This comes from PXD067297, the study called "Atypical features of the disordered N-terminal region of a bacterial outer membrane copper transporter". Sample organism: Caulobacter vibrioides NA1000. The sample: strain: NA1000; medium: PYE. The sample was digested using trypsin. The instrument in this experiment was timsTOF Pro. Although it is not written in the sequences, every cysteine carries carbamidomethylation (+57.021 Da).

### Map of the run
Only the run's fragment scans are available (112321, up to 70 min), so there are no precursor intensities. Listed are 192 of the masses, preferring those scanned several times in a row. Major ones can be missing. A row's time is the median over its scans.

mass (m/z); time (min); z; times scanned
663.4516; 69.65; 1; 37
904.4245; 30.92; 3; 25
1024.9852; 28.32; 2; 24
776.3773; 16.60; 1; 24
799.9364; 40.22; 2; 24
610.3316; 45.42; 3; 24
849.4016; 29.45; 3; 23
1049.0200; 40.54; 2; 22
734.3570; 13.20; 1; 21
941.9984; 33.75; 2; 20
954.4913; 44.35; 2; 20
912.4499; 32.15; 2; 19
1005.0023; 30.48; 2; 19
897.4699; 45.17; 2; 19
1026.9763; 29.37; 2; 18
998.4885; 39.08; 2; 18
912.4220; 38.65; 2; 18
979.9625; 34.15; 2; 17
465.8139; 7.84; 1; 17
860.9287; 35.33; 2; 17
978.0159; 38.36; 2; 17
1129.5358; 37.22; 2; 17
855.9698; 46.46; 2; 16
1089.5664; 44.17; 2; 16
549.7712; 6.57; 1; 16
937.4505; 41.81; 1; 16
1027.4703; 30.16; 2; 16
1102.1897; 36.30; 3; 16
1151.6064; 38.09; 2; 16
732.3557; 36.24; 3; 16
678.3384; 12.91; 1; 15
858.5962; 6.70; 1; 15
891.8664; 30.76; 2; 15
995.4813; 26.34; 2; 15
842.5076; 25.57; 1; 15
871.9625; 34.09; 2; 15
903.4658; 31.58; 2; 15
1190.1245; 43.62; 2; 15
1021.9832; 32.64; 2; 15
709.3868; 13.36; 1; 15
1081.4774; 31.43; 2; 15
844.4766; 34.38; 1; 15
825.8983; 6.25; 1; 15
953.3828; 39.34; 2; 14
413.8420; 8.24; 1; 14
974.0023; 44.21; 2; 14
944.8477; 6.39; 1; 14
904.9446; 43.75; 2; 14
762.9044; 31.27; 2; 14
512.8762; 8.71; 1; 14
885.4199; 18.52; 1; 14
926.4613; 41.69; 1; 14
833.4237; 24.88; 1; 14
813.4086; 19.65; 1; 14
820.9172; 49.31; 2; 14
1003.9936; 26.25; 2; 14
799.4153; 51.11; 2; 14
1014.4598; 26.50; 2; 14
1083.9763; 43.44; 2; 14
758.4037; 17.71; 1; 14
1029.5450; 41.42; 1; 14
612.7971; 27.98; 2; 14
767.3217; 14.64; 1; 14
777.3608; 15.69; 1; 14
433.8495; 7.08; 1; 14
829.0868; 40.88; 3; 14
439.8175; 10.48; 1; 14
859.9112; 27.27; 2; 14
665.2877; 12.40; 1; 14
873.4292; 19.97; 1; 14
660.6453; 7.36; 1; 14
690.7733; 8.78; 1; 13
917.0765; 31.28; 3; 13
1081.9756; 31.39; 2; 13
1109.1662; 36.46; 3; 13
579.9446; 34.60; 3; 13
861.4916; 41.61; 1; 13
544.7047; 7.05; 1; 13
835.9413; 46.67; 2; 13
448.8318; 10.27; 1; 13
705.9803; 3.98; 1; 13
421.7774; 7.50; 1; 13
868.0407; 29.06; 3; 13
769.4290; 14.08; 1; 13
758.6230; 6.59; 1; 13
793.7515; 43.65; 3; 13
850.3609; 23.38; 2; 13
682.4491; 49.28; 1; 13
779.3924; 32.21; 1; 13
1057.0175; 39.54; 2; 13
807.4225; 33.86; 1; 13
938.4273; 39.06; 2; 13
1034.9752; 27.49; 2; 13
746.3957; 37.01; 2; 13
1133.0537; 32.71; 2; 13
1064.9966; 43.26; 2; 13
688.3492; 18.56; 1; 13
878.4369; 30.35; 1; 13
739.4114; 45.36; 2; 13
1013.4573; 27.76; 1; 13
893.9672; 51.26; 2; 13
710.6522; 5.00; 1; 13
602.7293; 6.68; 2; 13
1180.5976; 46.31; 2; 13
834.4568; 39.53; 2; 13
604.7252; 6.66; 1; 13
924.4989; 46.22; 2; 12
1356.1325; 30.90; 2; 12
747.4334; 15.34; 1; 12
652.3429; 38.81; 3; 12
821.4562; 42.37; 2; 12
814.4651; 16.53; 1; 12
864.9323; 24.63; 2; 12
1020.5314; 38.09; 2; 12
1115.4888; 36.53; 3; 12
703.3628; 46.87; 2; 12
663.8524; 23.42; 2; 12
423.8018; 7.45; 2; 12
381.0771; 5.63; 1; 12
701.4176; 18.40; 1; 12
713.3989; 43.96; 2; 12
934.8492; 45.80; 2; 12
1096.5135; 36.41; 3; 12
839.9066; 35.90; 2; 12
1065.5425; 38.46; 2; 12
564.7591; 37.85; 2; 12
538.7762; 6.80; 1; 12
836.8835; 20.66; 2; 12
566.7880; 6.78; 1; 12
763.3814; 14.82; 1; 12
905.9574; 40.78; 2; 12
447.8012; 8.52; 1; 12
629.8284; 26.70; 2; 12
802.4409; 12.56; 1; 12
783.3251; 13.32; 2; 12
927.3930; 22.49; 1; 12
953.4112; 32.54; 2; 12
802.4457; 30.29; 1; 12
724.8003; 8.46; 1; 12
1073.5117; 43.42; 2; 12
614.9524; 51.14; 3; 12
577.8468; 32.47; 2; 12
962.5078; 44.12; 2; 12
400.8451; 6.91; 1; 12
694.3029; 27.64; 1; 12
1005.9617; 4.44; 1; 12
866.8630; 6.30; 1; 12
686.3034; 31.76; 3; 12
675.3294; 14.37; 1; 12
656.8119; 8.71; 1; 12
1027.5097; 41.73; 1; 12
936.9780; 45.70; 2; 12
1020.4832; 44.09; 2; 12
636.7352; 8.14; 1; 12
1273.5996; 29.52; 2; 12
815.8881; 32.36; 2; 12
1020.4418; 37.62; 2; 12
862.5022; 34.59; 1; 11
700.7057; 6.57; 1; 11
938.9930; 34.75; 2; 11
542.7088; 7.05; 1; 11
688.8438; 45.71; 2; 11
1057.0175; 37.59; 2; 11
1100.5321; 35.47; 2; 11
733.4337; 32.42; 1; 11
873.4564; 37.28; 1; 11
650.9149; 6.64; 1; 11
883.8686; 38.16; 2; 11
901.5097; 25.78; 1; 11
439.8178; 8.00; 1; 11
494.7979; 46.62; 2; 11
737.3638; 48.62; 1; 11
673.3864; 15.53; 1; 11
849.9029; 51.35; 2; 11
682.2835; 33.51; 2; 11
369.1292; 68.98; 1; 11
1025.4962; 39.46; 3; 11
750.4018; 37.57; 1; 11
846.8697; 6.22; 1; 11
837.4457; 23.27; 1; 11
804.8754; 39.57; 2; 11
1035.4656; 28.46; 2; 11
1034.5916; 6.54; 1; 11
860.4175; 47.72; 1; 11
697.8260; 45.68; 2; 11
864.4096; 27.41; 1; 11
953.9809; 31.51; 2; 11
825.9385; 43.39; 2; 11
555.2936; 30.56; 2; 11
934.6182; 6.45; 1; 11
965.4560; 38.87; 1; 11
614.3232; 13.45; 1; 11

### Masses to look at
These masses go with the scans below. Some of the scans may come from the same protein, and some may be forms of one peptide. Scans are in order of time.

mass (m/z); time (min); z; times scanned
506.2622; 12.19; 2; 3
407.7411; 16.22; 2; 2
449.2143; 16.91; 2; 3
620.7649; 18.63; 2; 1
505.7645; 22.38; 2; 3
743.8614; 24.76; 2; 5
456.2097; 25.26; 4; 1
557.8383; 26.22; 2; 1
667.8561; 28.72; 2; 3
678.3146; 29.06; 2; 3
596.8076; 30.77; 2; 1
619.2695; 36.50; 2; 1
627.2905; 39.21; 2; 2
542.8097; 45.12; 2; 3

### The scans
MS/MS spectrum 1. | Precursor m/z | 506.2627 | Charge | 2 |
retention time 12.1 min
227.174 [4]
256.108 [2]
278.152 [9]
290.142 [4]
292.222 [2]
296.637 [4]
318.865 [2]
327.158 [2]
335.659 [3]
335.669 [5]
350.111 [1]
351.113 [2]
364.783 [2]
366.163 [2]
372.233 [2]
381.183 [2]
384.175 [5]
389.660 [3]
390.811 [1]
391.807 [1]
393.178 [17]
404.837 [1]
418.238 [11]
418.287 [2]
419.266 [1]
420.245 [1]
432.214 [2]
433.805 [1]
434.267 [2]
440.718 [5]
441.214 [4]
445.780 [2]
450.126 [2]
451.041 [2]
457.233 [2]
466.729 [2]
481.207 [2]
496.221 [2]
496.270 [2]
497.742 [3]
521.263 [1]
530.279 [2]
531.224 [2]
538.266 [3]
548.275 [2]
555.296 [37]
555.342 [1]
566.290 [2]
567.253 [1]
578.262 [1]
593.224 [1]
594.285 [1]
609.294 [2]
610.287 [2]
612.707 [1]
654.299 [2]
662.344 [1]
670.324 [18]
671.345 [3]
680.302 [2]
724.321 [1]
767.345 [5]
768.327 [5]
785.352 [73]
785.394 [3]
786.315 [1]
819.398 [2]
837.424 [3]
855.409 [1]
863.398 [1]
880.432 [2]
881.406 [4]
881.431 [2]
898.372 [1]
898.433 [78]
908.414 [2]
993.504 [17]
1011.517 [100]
Peak labels:
- 290.142: y2
- 418.238: y3
- 555.296: y4
- 278.152: y4++
- 670.324: y5
- 335.669: y5++
- 785.352: y6
- 393.178: y6++
- 898.433: y7
- 227.174: b2
- 594.285: b5
- 538.266: y4-NH3
- 767.345: y6-H2O
- 768.327: y6-NH3
- 384.175: y6-H2O++
- 880.432: y7-H2O
- 881.406: y7-NH3
- 440.718: y7-H2O++
- 819.398: b7-H2O
- 566.290: a5
- 497.742: parent-NH3++
- 1011.517: parent
Putative peptide: ILDDHKDR
Match confidence: 0.99
Other possibilities: none

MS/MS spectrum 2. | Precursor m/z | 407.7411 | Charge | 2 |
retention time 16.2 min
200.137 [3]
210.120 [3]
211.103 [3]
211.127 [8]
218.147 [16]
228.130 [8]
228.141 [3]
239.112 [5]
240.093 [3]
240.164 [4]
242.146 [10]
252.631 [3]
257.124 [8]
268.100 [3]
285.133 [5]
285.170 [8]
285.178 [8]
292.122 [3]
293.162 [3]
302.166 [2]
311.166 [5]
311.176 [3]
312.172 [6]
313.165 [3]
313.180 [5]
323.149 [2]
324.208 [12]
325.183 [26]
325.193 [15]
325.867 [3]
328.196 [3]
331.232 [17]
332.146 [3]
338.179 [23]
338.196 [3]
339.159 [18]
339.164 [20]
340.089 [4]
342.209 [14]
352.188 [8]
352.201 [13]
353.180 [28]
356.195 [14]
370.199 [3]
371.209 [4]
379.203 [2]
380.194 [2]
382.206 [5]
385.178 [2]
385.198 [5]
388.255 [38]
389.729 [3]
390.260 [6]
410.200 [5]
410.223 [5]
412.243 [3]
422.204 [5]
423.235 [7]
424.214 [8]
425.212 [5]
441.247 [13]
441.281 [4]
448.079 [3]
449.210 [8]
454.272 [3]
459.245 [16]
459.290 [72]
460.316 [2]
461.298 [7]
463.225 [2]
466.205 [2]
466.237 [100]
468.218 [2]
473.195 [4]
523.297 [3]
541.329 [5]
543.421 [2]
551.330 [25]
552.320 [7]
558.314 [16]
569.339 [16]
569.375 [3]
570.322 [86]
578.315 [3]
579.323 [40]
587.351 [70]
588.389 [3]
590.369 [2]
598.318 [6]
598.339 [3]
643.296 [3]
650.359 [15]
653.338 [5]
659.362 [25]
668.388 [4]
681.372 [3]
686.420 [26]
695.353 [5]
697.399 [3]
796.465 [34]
Peak labels:
- 218.147: y2
- 331.232: y3
- 388.255: y4
- 459.290: y5
- 587.351: y6
- 686.420: y7
- 228.130: b2
- 356.195: b3
- 570.322: y6-NH3
- 210.120: b2-H2O
- 338.179: b3-H2O
- 339.164: b3-NH3
- 410.200: b4-NH3
- 466.237: b5-H2O
- 579.323: b6-H2O
- 650.359: b7-H2O
- 200.137: a2
- 328.196: a3
- 257.124: internal-QAG
Putative peptide: QVQAGLAK
Match confidence: 0.99
Other possibilities: none

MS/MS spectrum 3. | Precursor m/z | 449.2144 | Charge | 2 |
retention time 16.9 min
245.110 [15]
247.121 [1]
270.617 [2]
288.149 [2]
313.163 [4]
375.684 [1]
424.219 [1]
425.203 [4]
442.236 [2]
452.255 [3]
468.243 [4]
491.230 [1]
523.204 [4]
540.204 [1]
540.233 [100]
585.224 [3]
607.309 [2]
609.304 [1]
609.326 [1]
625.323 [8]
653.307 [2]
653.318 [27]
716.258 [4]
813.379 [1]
Peak labels:
- 245.110: y2
- 288.149: b2
- 425.203: b3
- 540.233: b4
- 270.617: b4++
- 653.318: b5
- 375.684: b6++
- 523.204: b4-NH3
Putative peptide: RMHDIPE
Match confidence: 0.95
Other possibilities: none

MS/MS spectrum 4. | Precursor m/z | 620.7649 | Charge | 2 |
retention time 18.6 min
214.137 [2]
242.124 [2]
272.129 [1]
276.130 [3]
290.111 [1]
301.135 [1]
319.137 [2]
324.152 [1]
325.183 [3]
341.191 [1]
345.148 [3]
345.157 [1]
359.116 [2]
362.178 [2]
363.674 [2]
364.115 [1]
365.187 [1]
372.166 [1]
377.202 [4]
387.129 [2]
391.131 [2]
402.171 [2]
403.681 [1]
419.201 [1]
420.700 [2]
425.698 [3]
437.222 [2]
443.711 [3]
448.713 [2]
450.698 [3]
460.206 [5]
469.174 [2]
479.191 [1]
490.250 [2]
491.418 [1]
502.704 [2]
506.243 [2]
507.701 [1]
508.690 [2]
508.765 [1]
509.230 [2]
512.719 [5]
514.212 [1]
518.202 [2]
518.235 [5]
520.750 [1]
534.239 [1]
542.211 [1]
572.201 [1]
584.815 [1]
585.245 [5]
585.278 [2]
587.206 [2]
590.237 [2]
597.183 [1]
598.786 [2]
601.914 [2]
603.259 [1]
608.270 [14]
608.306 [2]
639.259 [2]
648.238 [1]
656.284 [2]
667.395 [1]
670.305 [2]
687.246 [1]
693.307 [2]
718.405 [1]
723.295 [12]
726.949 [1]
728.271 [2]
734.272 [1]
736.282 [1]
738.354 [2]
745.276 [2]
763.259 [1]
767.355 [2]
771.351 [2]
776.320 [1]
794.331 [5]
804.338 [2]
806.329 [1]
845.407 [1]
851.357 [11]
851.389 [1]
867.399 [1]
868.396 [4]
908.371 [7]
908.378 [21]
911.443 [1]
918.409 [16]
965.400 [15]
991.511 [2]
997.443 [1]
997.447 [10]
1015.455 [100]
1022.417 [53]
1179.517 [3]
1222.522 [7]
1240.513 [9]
Peak labels:
- 365.187: y3
- 608.270: y6
- 723.295: y7
- 794.331: y8
- 851.357: y9
- 908.378: y10
- 965.400: y11
- 1022.417: y12
- 585.245: y13++
- 276.130: b3
- 518.235: b7
- 419.201: y4-NH3
- 776.320: y8-H2O
- 502.704: y12-H2O++
- 372.166: b5-H2O
- 319.137: internal-FGGG
- 359.116: internal-ADGD
Putative peptide: AFGGGGADGDASMK
Match confidence: 0.99
Other possibilities: none

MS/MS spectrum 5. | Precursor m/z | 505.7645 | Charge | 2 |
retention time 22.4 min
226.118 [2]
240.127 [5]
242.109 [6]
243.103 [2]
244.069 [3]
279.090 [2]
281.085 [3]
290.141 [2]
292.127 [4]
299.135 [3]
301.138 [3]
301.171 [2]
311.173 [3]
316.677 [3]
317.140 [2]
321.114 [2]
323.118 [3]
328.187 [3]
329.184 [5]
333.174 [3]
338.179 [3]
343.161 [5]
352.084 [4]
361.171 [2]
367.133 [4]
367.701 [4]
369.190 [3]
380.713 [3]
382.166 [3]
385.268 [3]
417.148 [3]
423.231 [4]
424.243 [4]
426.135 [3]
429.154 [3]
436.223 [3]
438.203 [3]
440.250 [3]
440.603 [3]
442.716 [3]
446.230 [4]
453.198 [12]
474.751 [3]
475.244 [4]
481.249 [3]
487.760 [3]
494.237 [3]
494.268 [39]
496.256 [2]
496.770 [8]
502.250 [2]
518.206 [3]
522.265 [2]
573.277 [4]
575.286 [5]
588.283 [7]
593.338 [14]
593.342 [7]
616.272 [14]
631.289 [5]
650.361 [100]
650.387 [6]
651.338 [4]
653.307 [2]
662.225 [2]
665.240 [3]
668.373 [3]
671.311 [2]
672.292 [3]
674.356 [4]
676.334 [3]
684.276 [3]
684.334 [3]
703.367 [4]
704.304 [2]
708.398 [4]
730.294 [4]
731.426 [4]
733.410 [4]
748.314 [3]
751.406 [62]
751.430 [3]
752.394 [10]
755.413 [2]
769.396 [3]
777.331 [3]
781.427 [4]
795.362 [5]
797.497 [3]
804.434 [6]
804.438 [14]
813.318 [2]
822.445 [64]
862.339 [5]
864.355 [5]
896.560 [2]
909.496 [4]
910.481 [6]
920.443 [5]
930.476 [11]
Peak labels:
- 423.231: y3
- 494.268: y4
- 593.342: y5
- 650.361: y6
- 751.406: y7
- 822.445: y8
- 909.496: y9
- 361.171: b4
- 316.677: y6-H2O++
- 733.410: y7-H2O
- 367.701: y7-NH3++
- 804.438: y8-H2O
- 446.230: y9-H2O++
- 242.109: b3-H2O
- 343.161: b4-H2O
- 333.174: a4
- 496.770: parent-H2O++
- 329.184: internal-ATGV
Putative peptide: TSATGVAFTR
Match confidence: 0.99
Other possibilities: none

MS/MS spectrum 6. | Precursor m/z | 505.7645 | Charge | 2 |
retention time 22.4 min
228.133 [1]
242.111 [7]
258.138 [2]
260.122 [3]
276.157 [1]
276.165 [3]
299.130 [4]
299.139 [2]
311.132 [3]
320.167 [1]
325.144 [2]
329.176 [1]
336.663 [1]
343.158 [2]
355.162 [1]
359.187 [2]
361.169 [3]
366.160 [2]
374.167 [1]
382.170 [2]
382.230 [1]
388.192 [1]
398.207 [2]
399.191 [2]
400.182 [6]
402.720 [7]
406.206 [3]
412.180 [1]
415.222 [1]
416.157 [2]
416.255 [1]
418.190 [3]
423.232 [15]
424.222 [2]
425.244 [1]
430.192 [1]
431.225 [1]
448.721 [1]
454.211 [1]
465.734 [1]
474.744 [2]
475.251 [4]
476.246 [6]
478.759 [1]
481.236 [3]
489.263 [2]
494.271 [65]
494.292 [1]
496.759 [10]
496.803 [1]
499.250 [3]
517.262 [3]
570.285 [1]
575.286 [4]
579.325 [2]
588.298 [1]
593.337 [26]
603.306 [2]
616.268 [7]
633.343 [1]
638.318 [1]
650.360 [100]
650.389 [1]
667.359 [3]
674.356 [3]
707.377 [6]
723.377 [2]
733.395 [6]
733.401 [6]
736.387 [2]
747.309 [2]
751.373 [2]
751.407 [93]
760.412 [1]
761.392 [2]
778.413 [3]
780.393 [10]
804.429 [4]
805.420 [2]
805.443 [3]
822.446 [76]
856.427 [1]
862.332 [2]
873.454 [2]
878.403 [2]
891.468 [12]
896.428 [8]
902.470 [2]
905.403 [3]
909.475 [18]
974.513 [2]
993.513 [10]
Same precursor as scan 5 and at about the same time. The peaks in common include that scan's b4, y3, y4, y5, y6, y7 and y8.
Peak labels:
- 276.165: y2
- 423.232: y3
- 494.271: y4
- 593.337: y5
- 650.360: y6
- 751.407: y7
- 822.446: y8
- 909.475: y9
- 260.122: b3
- 361.169: b4
- 418.190: b5
- 517.262: b6
- 588.298: b7
- 406.206: y3-NH3
- 633.343: y6-NH3
- 733.401: y7-H2O
- 804.429: y8-H2O
- 805.420: y8-NH3
- 402.720: y8-H2O++
- 891.468: y9-H2O
- 242.111: b3-H2O
- 343.158: b4-H2O
- 400.182: b5-H2O
- 499.250: b6-H2O
- 570.285: b7-H2O
- 489.263: a6
- 496.759: parent-H2O++
- 228.133: internal-GVA
Putative peptide: TSATGVAFTR
Match confidence: 0.99
Other possibilities: none

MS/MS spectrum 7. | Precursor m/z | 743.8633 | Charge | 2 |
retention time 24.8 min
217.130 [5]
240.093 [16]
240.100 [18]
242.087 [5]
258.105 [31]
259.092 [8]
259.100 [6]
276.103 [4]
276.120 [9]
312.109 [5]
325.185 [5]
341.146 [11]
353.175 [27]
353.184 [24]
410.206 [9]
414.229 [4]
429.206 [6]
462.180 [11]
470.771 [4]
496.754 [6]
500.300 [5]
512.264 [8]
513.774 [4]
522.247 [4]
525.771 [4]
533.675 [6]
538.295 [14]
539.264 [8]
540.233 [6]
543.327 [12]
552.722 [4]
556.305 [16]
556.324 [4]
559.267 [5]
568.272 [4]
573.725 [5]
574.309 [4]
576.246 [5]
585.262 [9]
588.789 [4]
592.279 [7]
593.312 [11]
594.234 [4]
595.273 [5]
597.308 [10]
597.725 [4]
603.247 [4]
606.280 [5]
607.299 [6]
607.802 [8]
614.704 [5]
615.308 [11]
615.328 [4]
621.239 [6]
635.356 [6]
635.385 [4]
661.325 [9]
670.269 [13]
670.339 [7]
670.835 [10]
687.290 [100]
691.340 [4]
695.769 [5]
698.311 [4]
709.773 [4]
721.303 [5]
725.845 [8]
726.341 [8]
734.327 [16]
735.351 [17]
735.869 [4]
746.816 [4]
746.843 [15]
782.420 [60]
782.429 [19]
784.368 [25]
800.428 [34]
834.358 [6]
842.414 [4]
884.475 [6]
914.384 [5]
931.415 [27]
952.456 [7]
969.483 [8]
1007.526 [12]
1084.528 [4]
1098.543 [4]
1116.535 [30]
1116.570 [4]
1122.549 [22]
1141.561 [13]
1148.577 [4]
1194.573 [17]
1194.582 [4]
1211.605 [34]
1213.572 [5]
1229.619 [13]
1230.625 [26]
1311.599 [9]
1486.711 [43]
Peak labels:
- 276.120: y2
- 462.180: y4
- 687.290: y6
- 834.358: y7
- 931.415: y8
- 1116.535: y10
- 1229.619: y11
- 615.308: y11++
- 258.105: b2
- 556.305: b5
- 800.428: b7
- 1211.605: b11
- 670.339: b12++
- 259.092: y2-NH3
- 670.269: y6-NH3
- 914.384: y8-NH3
- 670.835: y12-NH3++
- 240.100: b2-H2O
- 353.184: b3-H2O
- 410.206: b4-H2O
- 538.295: b5-H2O
- 635.356: b6-H2O
- 782.420: b7-H2O
- 1007.526: b9-H2O
- 1122.549: b10-H2O
- 1194.582: b11-NH3
- 597.308: b11-H2O++
- 661.325: b12-H2O++
- 735.351: parent-NH3++
- 1486.711: parent
- 341.146: internal-PQD
- 585.262: internal-PFPQD
Putative peptide: EQLGKPFPQDAQE
Match confidence: 0.99
Other possibilities: none

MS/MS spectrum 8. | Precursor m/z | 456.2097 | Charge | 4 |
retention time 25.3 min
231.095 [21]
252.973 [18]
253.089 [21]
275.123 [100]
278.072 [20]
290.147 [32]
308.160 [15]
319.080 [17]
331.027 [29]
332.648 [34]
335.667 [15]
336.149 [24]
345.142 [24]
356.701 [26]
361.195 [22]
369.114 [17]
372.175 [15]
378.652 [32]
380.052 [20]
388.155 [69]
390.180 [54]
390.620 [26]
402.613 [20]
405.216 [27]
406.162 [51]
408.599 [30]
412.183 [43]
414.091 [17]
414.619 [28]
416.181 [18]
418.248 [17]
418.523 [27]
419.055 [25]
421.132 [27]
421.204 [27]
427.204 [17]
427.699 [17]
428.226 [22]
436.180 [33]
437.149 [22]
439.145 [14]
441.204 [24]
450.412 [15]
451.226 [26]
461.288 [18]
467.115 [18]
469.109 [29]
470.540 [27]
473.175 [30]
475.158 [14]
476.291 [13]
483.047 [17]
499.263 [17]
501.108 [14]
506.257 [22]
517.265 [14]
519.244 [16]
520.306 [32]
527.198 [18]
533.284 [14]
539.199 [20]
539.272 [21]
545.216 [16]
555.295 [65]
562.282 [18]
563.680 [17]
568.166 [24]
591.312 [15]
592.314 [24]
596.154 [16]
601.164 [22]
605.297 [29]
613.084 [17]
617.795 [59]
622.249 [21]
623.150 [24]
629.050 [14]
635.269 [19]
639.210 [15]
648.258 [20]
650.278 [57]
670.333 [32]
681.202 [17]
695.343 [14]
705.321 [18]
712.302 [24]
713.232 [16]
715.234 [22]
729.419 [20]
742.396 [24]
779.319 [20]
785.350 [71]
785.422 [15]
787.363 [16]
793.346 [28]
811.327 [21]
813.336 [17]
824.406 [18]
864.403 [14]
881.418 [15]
Against scan 1, the neutral mass is about 810.30 Da heavier. The peaks in common include scan 1's y2, y3, y4, y5, y5++ and y6.
Peak labels:
- 290.147: y2
- 418.248: y3
- 555.295: y4
- 670.333: y5
- 335.667: y5++
- 785.350: y6
- 506.257: y8++
- 275.123: b2
- 406.162: b3
- 811.327: b6
- 519.244: b8++
- 881.418: y7-NH3
- 441.204: y7-NH3++
- 562.282: y9-NH3++
- 388.155: b3-H2O
- 372.175: internal-EEI
- 545.216: internal-HMFE
Putative peptide: HHMFEEILDDHKDR
Match confidence: 0.99
Other possibilities: none

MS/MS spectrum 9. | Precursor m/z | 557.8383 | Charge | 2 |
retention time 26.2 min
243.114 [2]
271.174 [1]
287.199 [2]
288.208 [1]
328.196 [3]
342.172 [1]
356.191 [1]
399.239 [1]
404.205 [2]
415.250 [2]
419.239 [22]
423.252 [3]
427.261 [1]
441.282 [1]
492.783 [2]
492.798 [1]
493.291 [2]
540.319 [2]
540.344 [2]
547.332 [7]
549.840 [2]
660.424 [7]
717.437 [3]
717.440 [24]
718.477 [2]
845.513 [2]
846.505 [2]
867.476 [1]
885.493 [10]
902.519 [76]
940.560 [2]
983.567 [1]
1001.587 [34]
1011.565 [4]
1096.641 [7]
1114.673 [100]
Peak labels:
- 419.239: y3
- 547.332: y4
- 660.424: y5
- 717.440: y6
- 423.252: y7++
- 902.519: y8
- 1001.587: y9
- 940.560: b9
- 885.493: y8-NH3
- 492.783: y9-NH3++
- 1114.673: parent
- 356.191: internal-GQGL
Putative peptide: LVGQGLKPFR
Match confidence: 0.99
Other possibilities: none

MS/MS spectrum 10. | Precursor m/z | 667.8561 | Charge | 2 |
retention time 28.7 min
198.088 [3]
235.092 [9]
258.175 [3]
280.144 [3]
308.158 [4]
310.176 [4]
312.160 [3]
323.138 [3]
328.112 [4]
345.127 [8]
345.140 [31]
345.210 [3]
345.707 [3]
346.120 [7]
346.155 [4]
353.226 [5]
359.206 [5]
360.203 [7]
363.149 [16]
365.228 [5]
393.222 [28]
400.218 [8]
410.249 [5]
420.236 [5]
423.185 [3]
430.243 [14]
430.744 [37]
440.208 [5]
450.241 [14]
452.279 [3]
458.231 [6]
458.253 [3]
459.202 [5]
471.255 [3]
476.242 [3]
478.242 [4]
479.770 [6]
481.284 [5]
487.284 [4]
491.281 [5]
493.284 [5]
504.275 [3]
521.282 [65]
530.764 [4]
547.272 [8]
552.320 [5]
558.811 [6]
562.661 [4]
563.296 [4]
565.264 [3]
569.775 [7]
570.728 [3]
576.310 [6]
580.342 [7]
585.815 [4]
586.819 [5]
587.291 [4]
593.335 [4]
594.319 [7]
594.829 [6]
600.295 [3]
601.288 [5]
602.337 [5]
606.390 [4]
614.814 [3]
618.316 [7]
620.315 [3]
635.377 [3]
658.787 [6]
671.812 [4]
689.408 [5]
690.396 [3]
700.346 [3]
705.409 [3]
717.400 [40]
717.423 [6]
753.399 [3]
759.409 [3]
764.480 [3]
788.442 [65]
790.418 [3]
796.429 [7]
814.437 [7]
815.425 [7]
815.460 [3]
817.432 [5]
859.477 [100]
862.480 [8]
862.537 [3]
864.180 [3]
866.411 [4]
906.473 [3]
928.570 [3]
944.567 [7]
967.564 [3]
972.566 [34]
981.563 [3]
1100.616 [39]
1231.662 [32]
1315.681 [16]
Peak labels:
- 235.092: y2
- 363.149: y3
- 476.242: y4
- 547.272: y5
- 618.316: y6
- 814.437: y8
- 280.144: b3
- 393.222: b4
- 521.282: b5
- 717.400: b7
- 359.206: b7++
- 788.442: b8
- 859.477: b9
- 430.243: b9++
- 972.566: b10
- 1100.616: b11
- 594.319: b12++
- 345.140: y3-H2O
- 346.120: y3-NH3
- 458.231: y4-H2O
- 459.202: y4-NH3
- 600.295: y6-H2O
- 601.288: y6-NH3
- 700.346: y7-NH3
- 796.429: y8-H2O
- 585.815: b12-NH3++
- 365.228: a4
- 689.408: a7
- 944.567: a10
- 400.218: internal-ALQS
- 580.342: internal-PVAALQ
Putative peptide: AHAIQPVAALQSE
Match confidence: 0.99
Other possibilities: none

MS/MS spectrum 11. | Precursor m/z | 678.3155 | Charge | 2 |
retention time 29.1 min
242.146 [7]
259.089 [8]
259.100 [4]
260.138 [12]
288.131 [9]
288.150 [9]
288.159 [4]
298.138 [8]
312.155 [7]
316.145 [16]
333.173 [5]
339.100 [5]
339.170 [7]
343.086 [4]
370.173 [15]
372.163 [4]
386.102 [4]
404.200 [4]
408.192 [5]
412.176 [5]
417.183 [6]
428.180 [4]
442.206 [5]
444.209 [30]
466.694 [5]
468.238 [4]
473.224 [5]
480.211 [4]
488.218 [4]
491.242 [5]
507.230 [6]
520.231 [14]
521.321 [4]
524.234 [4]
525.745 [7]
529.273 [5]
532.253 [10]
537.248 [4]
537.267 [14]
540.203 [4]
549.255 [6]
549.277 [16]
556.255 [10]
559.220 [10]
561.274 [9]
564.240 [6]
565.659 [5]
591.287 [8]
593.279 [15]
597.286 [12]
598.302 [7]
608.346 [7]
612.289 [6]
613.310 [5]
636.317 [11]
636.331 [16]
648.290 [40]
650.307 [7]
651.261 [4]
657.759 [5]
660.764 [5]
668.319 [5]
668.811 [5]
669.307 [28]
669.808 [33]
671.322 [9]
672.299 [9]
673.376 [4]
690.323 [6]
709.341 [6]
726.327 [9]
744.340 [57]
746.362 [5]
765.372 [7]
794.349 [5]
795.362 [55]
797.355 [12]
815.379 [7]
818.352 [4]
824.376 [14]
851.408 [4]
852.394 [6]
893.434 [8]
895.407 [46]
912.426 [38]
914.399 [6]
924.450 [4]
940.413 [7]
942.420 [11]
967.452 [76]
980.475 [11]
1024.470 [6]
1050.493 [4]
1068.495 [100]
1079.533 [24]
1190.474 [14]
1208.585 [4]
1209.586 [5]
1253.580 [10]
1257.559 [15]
Peak labels:
- 532.253: y5
- 744.340: y7
- 815.379: y8
- 912.426: y9
- 316.145: b3
- 444.209: b4
- 612.289: b6
- 709.341: b7
- 824.376: b8
- 980.475: b10
- 1079.533: b11
- 1208.585: b12
- 259.089: y2-H2O
- 726.327: y7-H2O
- 797.355: y8-H2O
- 298.138: b3-H2O
- 524.234: b5-NH3
- 288.159: a3
- 669.307: parent-H2O++
- 669.808: parent-NH3++
- 312.155: internal-PDV
- 537.267: internal-PAPDVG
- 597.286: internal-PDVGVE
- 1209.586: b12 isotope
Putative peptide: DSLQPAPDVGVEE
Match confidence: 0.99
Other possibilities: none

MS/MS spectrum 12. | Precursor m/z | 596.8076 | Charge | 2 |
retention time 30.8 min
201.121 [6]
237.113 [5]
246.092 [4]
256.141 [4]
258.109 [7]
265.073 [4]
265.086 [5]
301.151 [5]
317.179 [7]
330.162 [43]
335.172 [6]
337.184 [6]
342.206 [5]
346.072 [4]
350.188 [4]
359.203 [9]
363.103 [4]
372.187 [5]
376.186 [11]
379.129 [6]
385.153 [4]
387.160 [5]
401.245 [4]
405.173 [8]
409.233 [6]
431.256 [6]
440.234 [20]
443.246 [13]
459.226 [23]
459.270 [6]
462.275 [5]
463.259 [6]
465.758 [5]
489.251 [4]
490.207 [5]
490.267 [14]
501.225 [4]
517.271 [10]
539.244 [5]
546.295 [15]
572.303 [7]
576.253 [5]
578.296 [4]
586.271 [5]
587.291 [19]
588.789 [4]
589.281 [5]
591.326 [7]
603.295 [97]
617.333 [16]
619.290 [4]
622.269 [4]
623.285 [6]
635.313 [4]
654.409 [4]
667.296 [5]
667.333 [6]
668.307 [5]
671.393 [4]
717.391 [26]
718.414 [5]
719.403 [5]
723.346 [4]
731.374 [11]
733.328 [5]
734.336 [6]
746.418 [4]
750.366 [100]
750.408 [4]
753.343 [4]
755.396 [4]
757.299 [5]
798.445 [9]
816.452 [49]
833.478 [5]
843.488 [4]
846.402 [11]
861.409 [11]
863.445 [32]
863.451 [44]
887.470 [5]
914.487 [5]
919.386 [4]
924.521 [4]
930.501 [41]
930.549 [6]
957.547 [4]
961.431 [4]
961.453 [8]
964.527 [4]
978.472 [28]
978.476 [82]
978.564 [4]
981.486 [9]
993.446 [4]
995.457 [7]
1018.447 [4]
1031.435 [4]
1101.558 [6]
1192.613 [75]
Peak labels:
- 440.234: y3
- 603.295: y4
- 750.366: y5
- 863.451: y6
- 978.476: y7
- 330.162: b3
- 443.246: b4
- 586.271: y4-NH3
- 733.328: y5-NH3
- 961.453: y7-NH3
- 572.303: b5-H2O
- 1192.613: parent
- 376.186: internal-DLF
- 539.244: internal-DLFY
- 576.253: internal-FYQH
Putative peptide: TIDLFYQHR
Match confidence: 0.99
Other possibilities: none

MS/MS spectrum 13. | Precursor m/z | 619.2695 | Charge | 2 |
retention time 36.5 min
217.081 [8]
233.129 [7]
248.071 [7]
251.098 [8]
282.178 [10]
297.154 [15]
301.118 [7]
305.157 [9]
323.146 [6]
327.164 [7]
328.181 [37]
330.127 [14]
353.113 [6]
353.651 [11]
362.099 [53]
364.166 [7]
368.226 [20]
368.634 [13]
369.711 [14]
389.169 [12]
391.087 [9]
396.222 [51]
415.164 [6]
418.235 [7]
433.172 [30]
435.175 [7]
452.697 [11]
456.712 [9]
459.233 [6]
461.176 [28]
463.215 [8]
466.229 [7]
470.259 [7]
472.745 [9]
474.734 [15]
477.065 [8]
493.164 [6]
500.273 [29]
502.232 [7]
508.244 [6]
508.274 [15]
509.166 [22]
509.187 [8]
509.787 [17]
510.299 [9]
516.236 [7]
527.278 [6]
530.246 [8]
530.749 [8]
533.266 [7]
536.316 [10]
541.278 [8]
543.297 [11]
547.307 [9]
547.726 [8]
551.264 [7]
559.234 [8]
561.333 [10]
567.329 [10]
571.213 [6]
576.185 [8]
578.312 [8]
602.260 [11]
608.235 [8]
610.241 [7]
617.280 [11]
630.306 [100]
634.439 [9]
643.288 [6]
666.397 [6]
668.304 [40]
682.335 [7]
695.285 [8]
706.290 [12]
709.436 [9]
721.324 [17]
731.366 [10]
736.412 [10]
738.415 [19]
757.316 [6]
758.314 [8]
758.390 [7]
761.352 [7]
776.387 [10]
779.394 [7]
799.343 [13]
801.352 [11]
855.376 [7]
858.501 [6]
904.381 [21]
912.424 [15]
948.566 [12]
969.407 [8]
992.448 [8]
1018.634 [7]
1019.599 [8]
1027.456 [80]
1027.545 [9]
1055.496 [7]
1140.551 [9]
Peak labels:
- 630.306: y6
- 362.099: b3
- 461.176: b4
- 608.235: b5
- 904.381: b8
- 217.081: y2-H2O
- 516.236: y5-NH3
- 758.314: b7-H2O
- 433.172: a4
Putative peptide: MDDVFPAQVSE
Match confidence: 0.99
Other possibilities: none

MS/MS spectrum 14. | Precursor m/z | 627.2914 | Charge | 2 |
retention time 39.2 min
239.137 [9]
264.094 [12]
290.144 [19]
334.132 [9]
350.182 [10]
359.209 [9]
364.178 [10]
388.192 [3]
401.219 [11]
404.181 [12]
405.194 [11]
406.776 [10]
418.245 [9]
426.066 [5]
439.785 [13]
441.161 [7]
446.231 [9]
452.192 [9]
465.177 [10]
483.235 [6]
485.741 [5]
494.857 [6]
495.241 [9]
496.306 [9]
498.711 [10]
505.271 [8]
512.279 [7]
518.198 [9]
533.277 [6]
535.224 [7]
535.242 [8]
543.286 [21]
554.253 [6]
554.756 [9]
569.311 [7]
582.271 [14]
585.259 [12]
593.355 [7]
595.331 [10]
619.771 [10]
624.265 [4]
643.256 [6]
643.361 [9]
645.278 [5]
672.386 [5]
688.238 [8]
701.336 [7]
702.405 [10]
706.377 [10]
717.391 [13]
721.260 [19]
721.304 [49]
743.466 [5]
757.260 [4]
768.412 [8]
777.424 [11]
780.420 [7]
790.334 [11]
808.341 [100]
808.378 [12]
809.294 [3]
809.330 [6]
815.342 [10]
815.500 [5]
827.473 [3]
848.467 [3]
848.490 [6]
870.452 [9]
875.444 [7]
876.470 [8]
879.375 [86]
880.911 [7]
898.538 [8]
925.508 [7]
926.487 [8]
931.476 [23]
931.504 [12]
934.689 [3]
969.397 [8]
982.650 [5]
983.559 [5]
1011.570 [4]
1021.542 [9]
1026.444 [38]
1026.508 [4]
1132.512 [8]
Peak labels:
- 290.144: y2
- 404.181: y3
- 535.224: y4
- 721.304: y5
- 808.341: y6
- 879.375: y7
- 1026.444: y8
- 446.231: b5
- 533.277: b6
- 518.198: y4-NH3
- 790.334: y6-H2O
- 554.253: y9-H2O++
- 554.756: y9-NH3++
- 701.336: b7-H2O
- 418.245: a5
- 505.271: a6
Putative peptide: GAVFASWMNDR
Match confidence: 0.99
Other possibilities: none

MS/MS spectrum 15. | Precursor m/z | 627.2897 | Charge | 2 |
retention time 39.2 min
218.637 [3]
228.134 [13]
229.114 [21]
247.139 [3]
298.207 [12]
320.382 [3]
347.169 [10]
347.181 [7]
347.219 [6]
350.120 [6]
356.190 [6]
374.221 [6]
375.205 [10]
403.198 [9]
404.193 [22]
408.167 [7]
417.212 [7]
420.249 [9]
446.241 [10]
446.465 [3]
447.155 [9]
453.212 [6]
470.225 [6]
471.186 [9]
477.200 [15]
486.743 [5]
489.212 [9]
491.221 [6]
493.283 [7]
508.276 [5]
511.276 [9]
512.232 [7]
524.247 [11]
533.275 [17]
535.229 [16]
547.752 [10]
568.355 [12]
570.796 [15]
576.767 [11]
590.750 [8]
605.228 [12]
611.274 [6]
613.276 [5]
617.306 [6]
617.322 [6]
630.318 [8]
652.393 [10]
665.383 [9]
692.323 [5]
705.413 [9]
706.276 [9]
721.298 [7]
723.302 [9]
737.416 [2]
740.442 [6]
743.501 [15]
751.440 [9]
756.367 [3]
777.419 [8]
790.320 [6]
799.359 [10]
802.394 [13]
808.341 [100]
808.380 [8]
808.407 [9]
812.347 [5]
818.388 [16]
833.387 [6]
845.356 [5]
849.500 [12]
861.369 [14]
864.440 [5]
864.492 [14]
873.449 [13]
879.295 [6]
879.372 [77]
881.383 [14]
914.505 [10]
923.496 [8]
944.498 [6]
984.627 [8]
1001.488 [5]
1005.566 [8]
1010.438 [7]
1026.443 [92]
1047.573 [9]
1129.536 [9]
Same precursor as scan 14 and at about the same time. The peaks in common include scan 14's b5, b6, y4, y5, y6, y7 and y8.
Peak labels:
- 404.193: y3
- 535.229: y4
- 721.298: y5
- 808.341: y6
- 879.372: y7
- 1026.443: y8
- 228.134: b3
- 375.205: b4
- 446.241: b5
- 533.275: b6
- 790.320: y6-H2O
- 861.369: y7-H2O
Putative peptide: GAVFASWMNDR
Match confidence: 0.99
Other possibilities: none

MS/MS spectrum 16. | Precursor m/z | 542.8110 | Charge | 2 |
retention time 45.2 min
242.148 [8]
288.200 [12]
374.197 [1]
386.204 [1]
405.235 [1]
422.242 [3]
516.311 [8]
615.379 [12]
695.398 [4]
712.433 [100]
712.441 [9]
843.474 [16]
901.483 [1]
Peak labels:
- 288.200: y2
- 516.311: y4
- 615.379: y5
- 712.433: y6
- 843.474: y7
- 422.242: y7++
- 242.148: b3
- 386.204: y3-NH3
- 695.398: y6-NH3
Putative peptide: GAIMPVIDLR
Match confidence: 0.99
Other possibilities: none

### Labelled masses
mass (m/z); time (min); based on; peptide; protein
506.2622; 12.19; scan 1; ILDDHKDR; Pyruvate, phosphate dikinase (A0A0H3C7L8)
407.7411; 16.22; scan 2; QVQAGLAK; Pyruvate, phosphate dikinase (A0A0H3C7L8)
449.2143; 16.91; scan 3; RMHDIPE; Pyruvate, phosphate dikinase (A0A0H3C7L8)
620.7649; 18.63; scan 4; AFGGGGADGDASMK; Pyruvate, phosphate dikinase (A0A0H3C7L8)
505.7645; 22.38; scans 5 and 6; TSATGVAFTR; Pyruvate, phosphate dikinase (A0A0H3C7L8)
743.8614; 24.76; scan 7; EQLGKPFPQDAQE; Pyruvate, phosphate dikinase (A0A0H3C7L8)
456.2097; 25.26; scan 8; HHMFEEILDDHKDR; Pyruvate, phosphate dikinase (A0A0H3C7L8)
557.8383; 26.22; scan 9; LVGQGLKPFR; Aldo/keto reductase family protein (A0A0H3CCD3)
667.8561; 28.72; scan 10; AHAIQPVAALQSE; Aldo/keto reductase family protein (A0A0H3CCD3)
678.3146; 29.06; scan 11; DSLQPAPDVGVEE; Chemotaxis protein cheW (A0A0H3C4M8)
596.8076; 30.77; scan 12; TIDLFYQHR; Aldo/keto reductase family protein (A0A0H3CCD3)
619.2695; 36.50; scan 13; MDDVFPAQVSE; Chemotaxis protein cheW (A0A0H3C4M8)
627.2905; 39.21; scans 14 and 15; GAVFASWMNDR; Pyruvate, phosphate dikinase (A0A0H3C7L8)
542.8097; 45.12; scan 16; GAIMPVIDLR; Chemotaxis protein cheW (A0A0H3C4M8)

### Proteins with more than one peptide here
- Scans 1, 2, 3, 4, 5, 6, 7, 8, 14 and 15: 8 peptides of Pyruvate, phosphate dikinase (CCNA_01538, A0A0H3C7L8). These scans cover residues 14-27, 75-82, 160-173, 200-212, 219-229, 235-241 and 260-269 of its 896 residues.
- Scans 9, 10 and 12: 3 peptides of Aldo/keto reductase family protein (CCNA_03097, A0A0H3CCD3). These scans cover residues 64-73, 123-131 and 170-182 of its 333 residues.
- Scans 11, 13 and 16: 3 peptides of Chemotaxis protein cheW (CCNA_00803, A0A0H3C4M8). These scans cover residues 56-65, 107-119 and 139-149 of its 151 residues.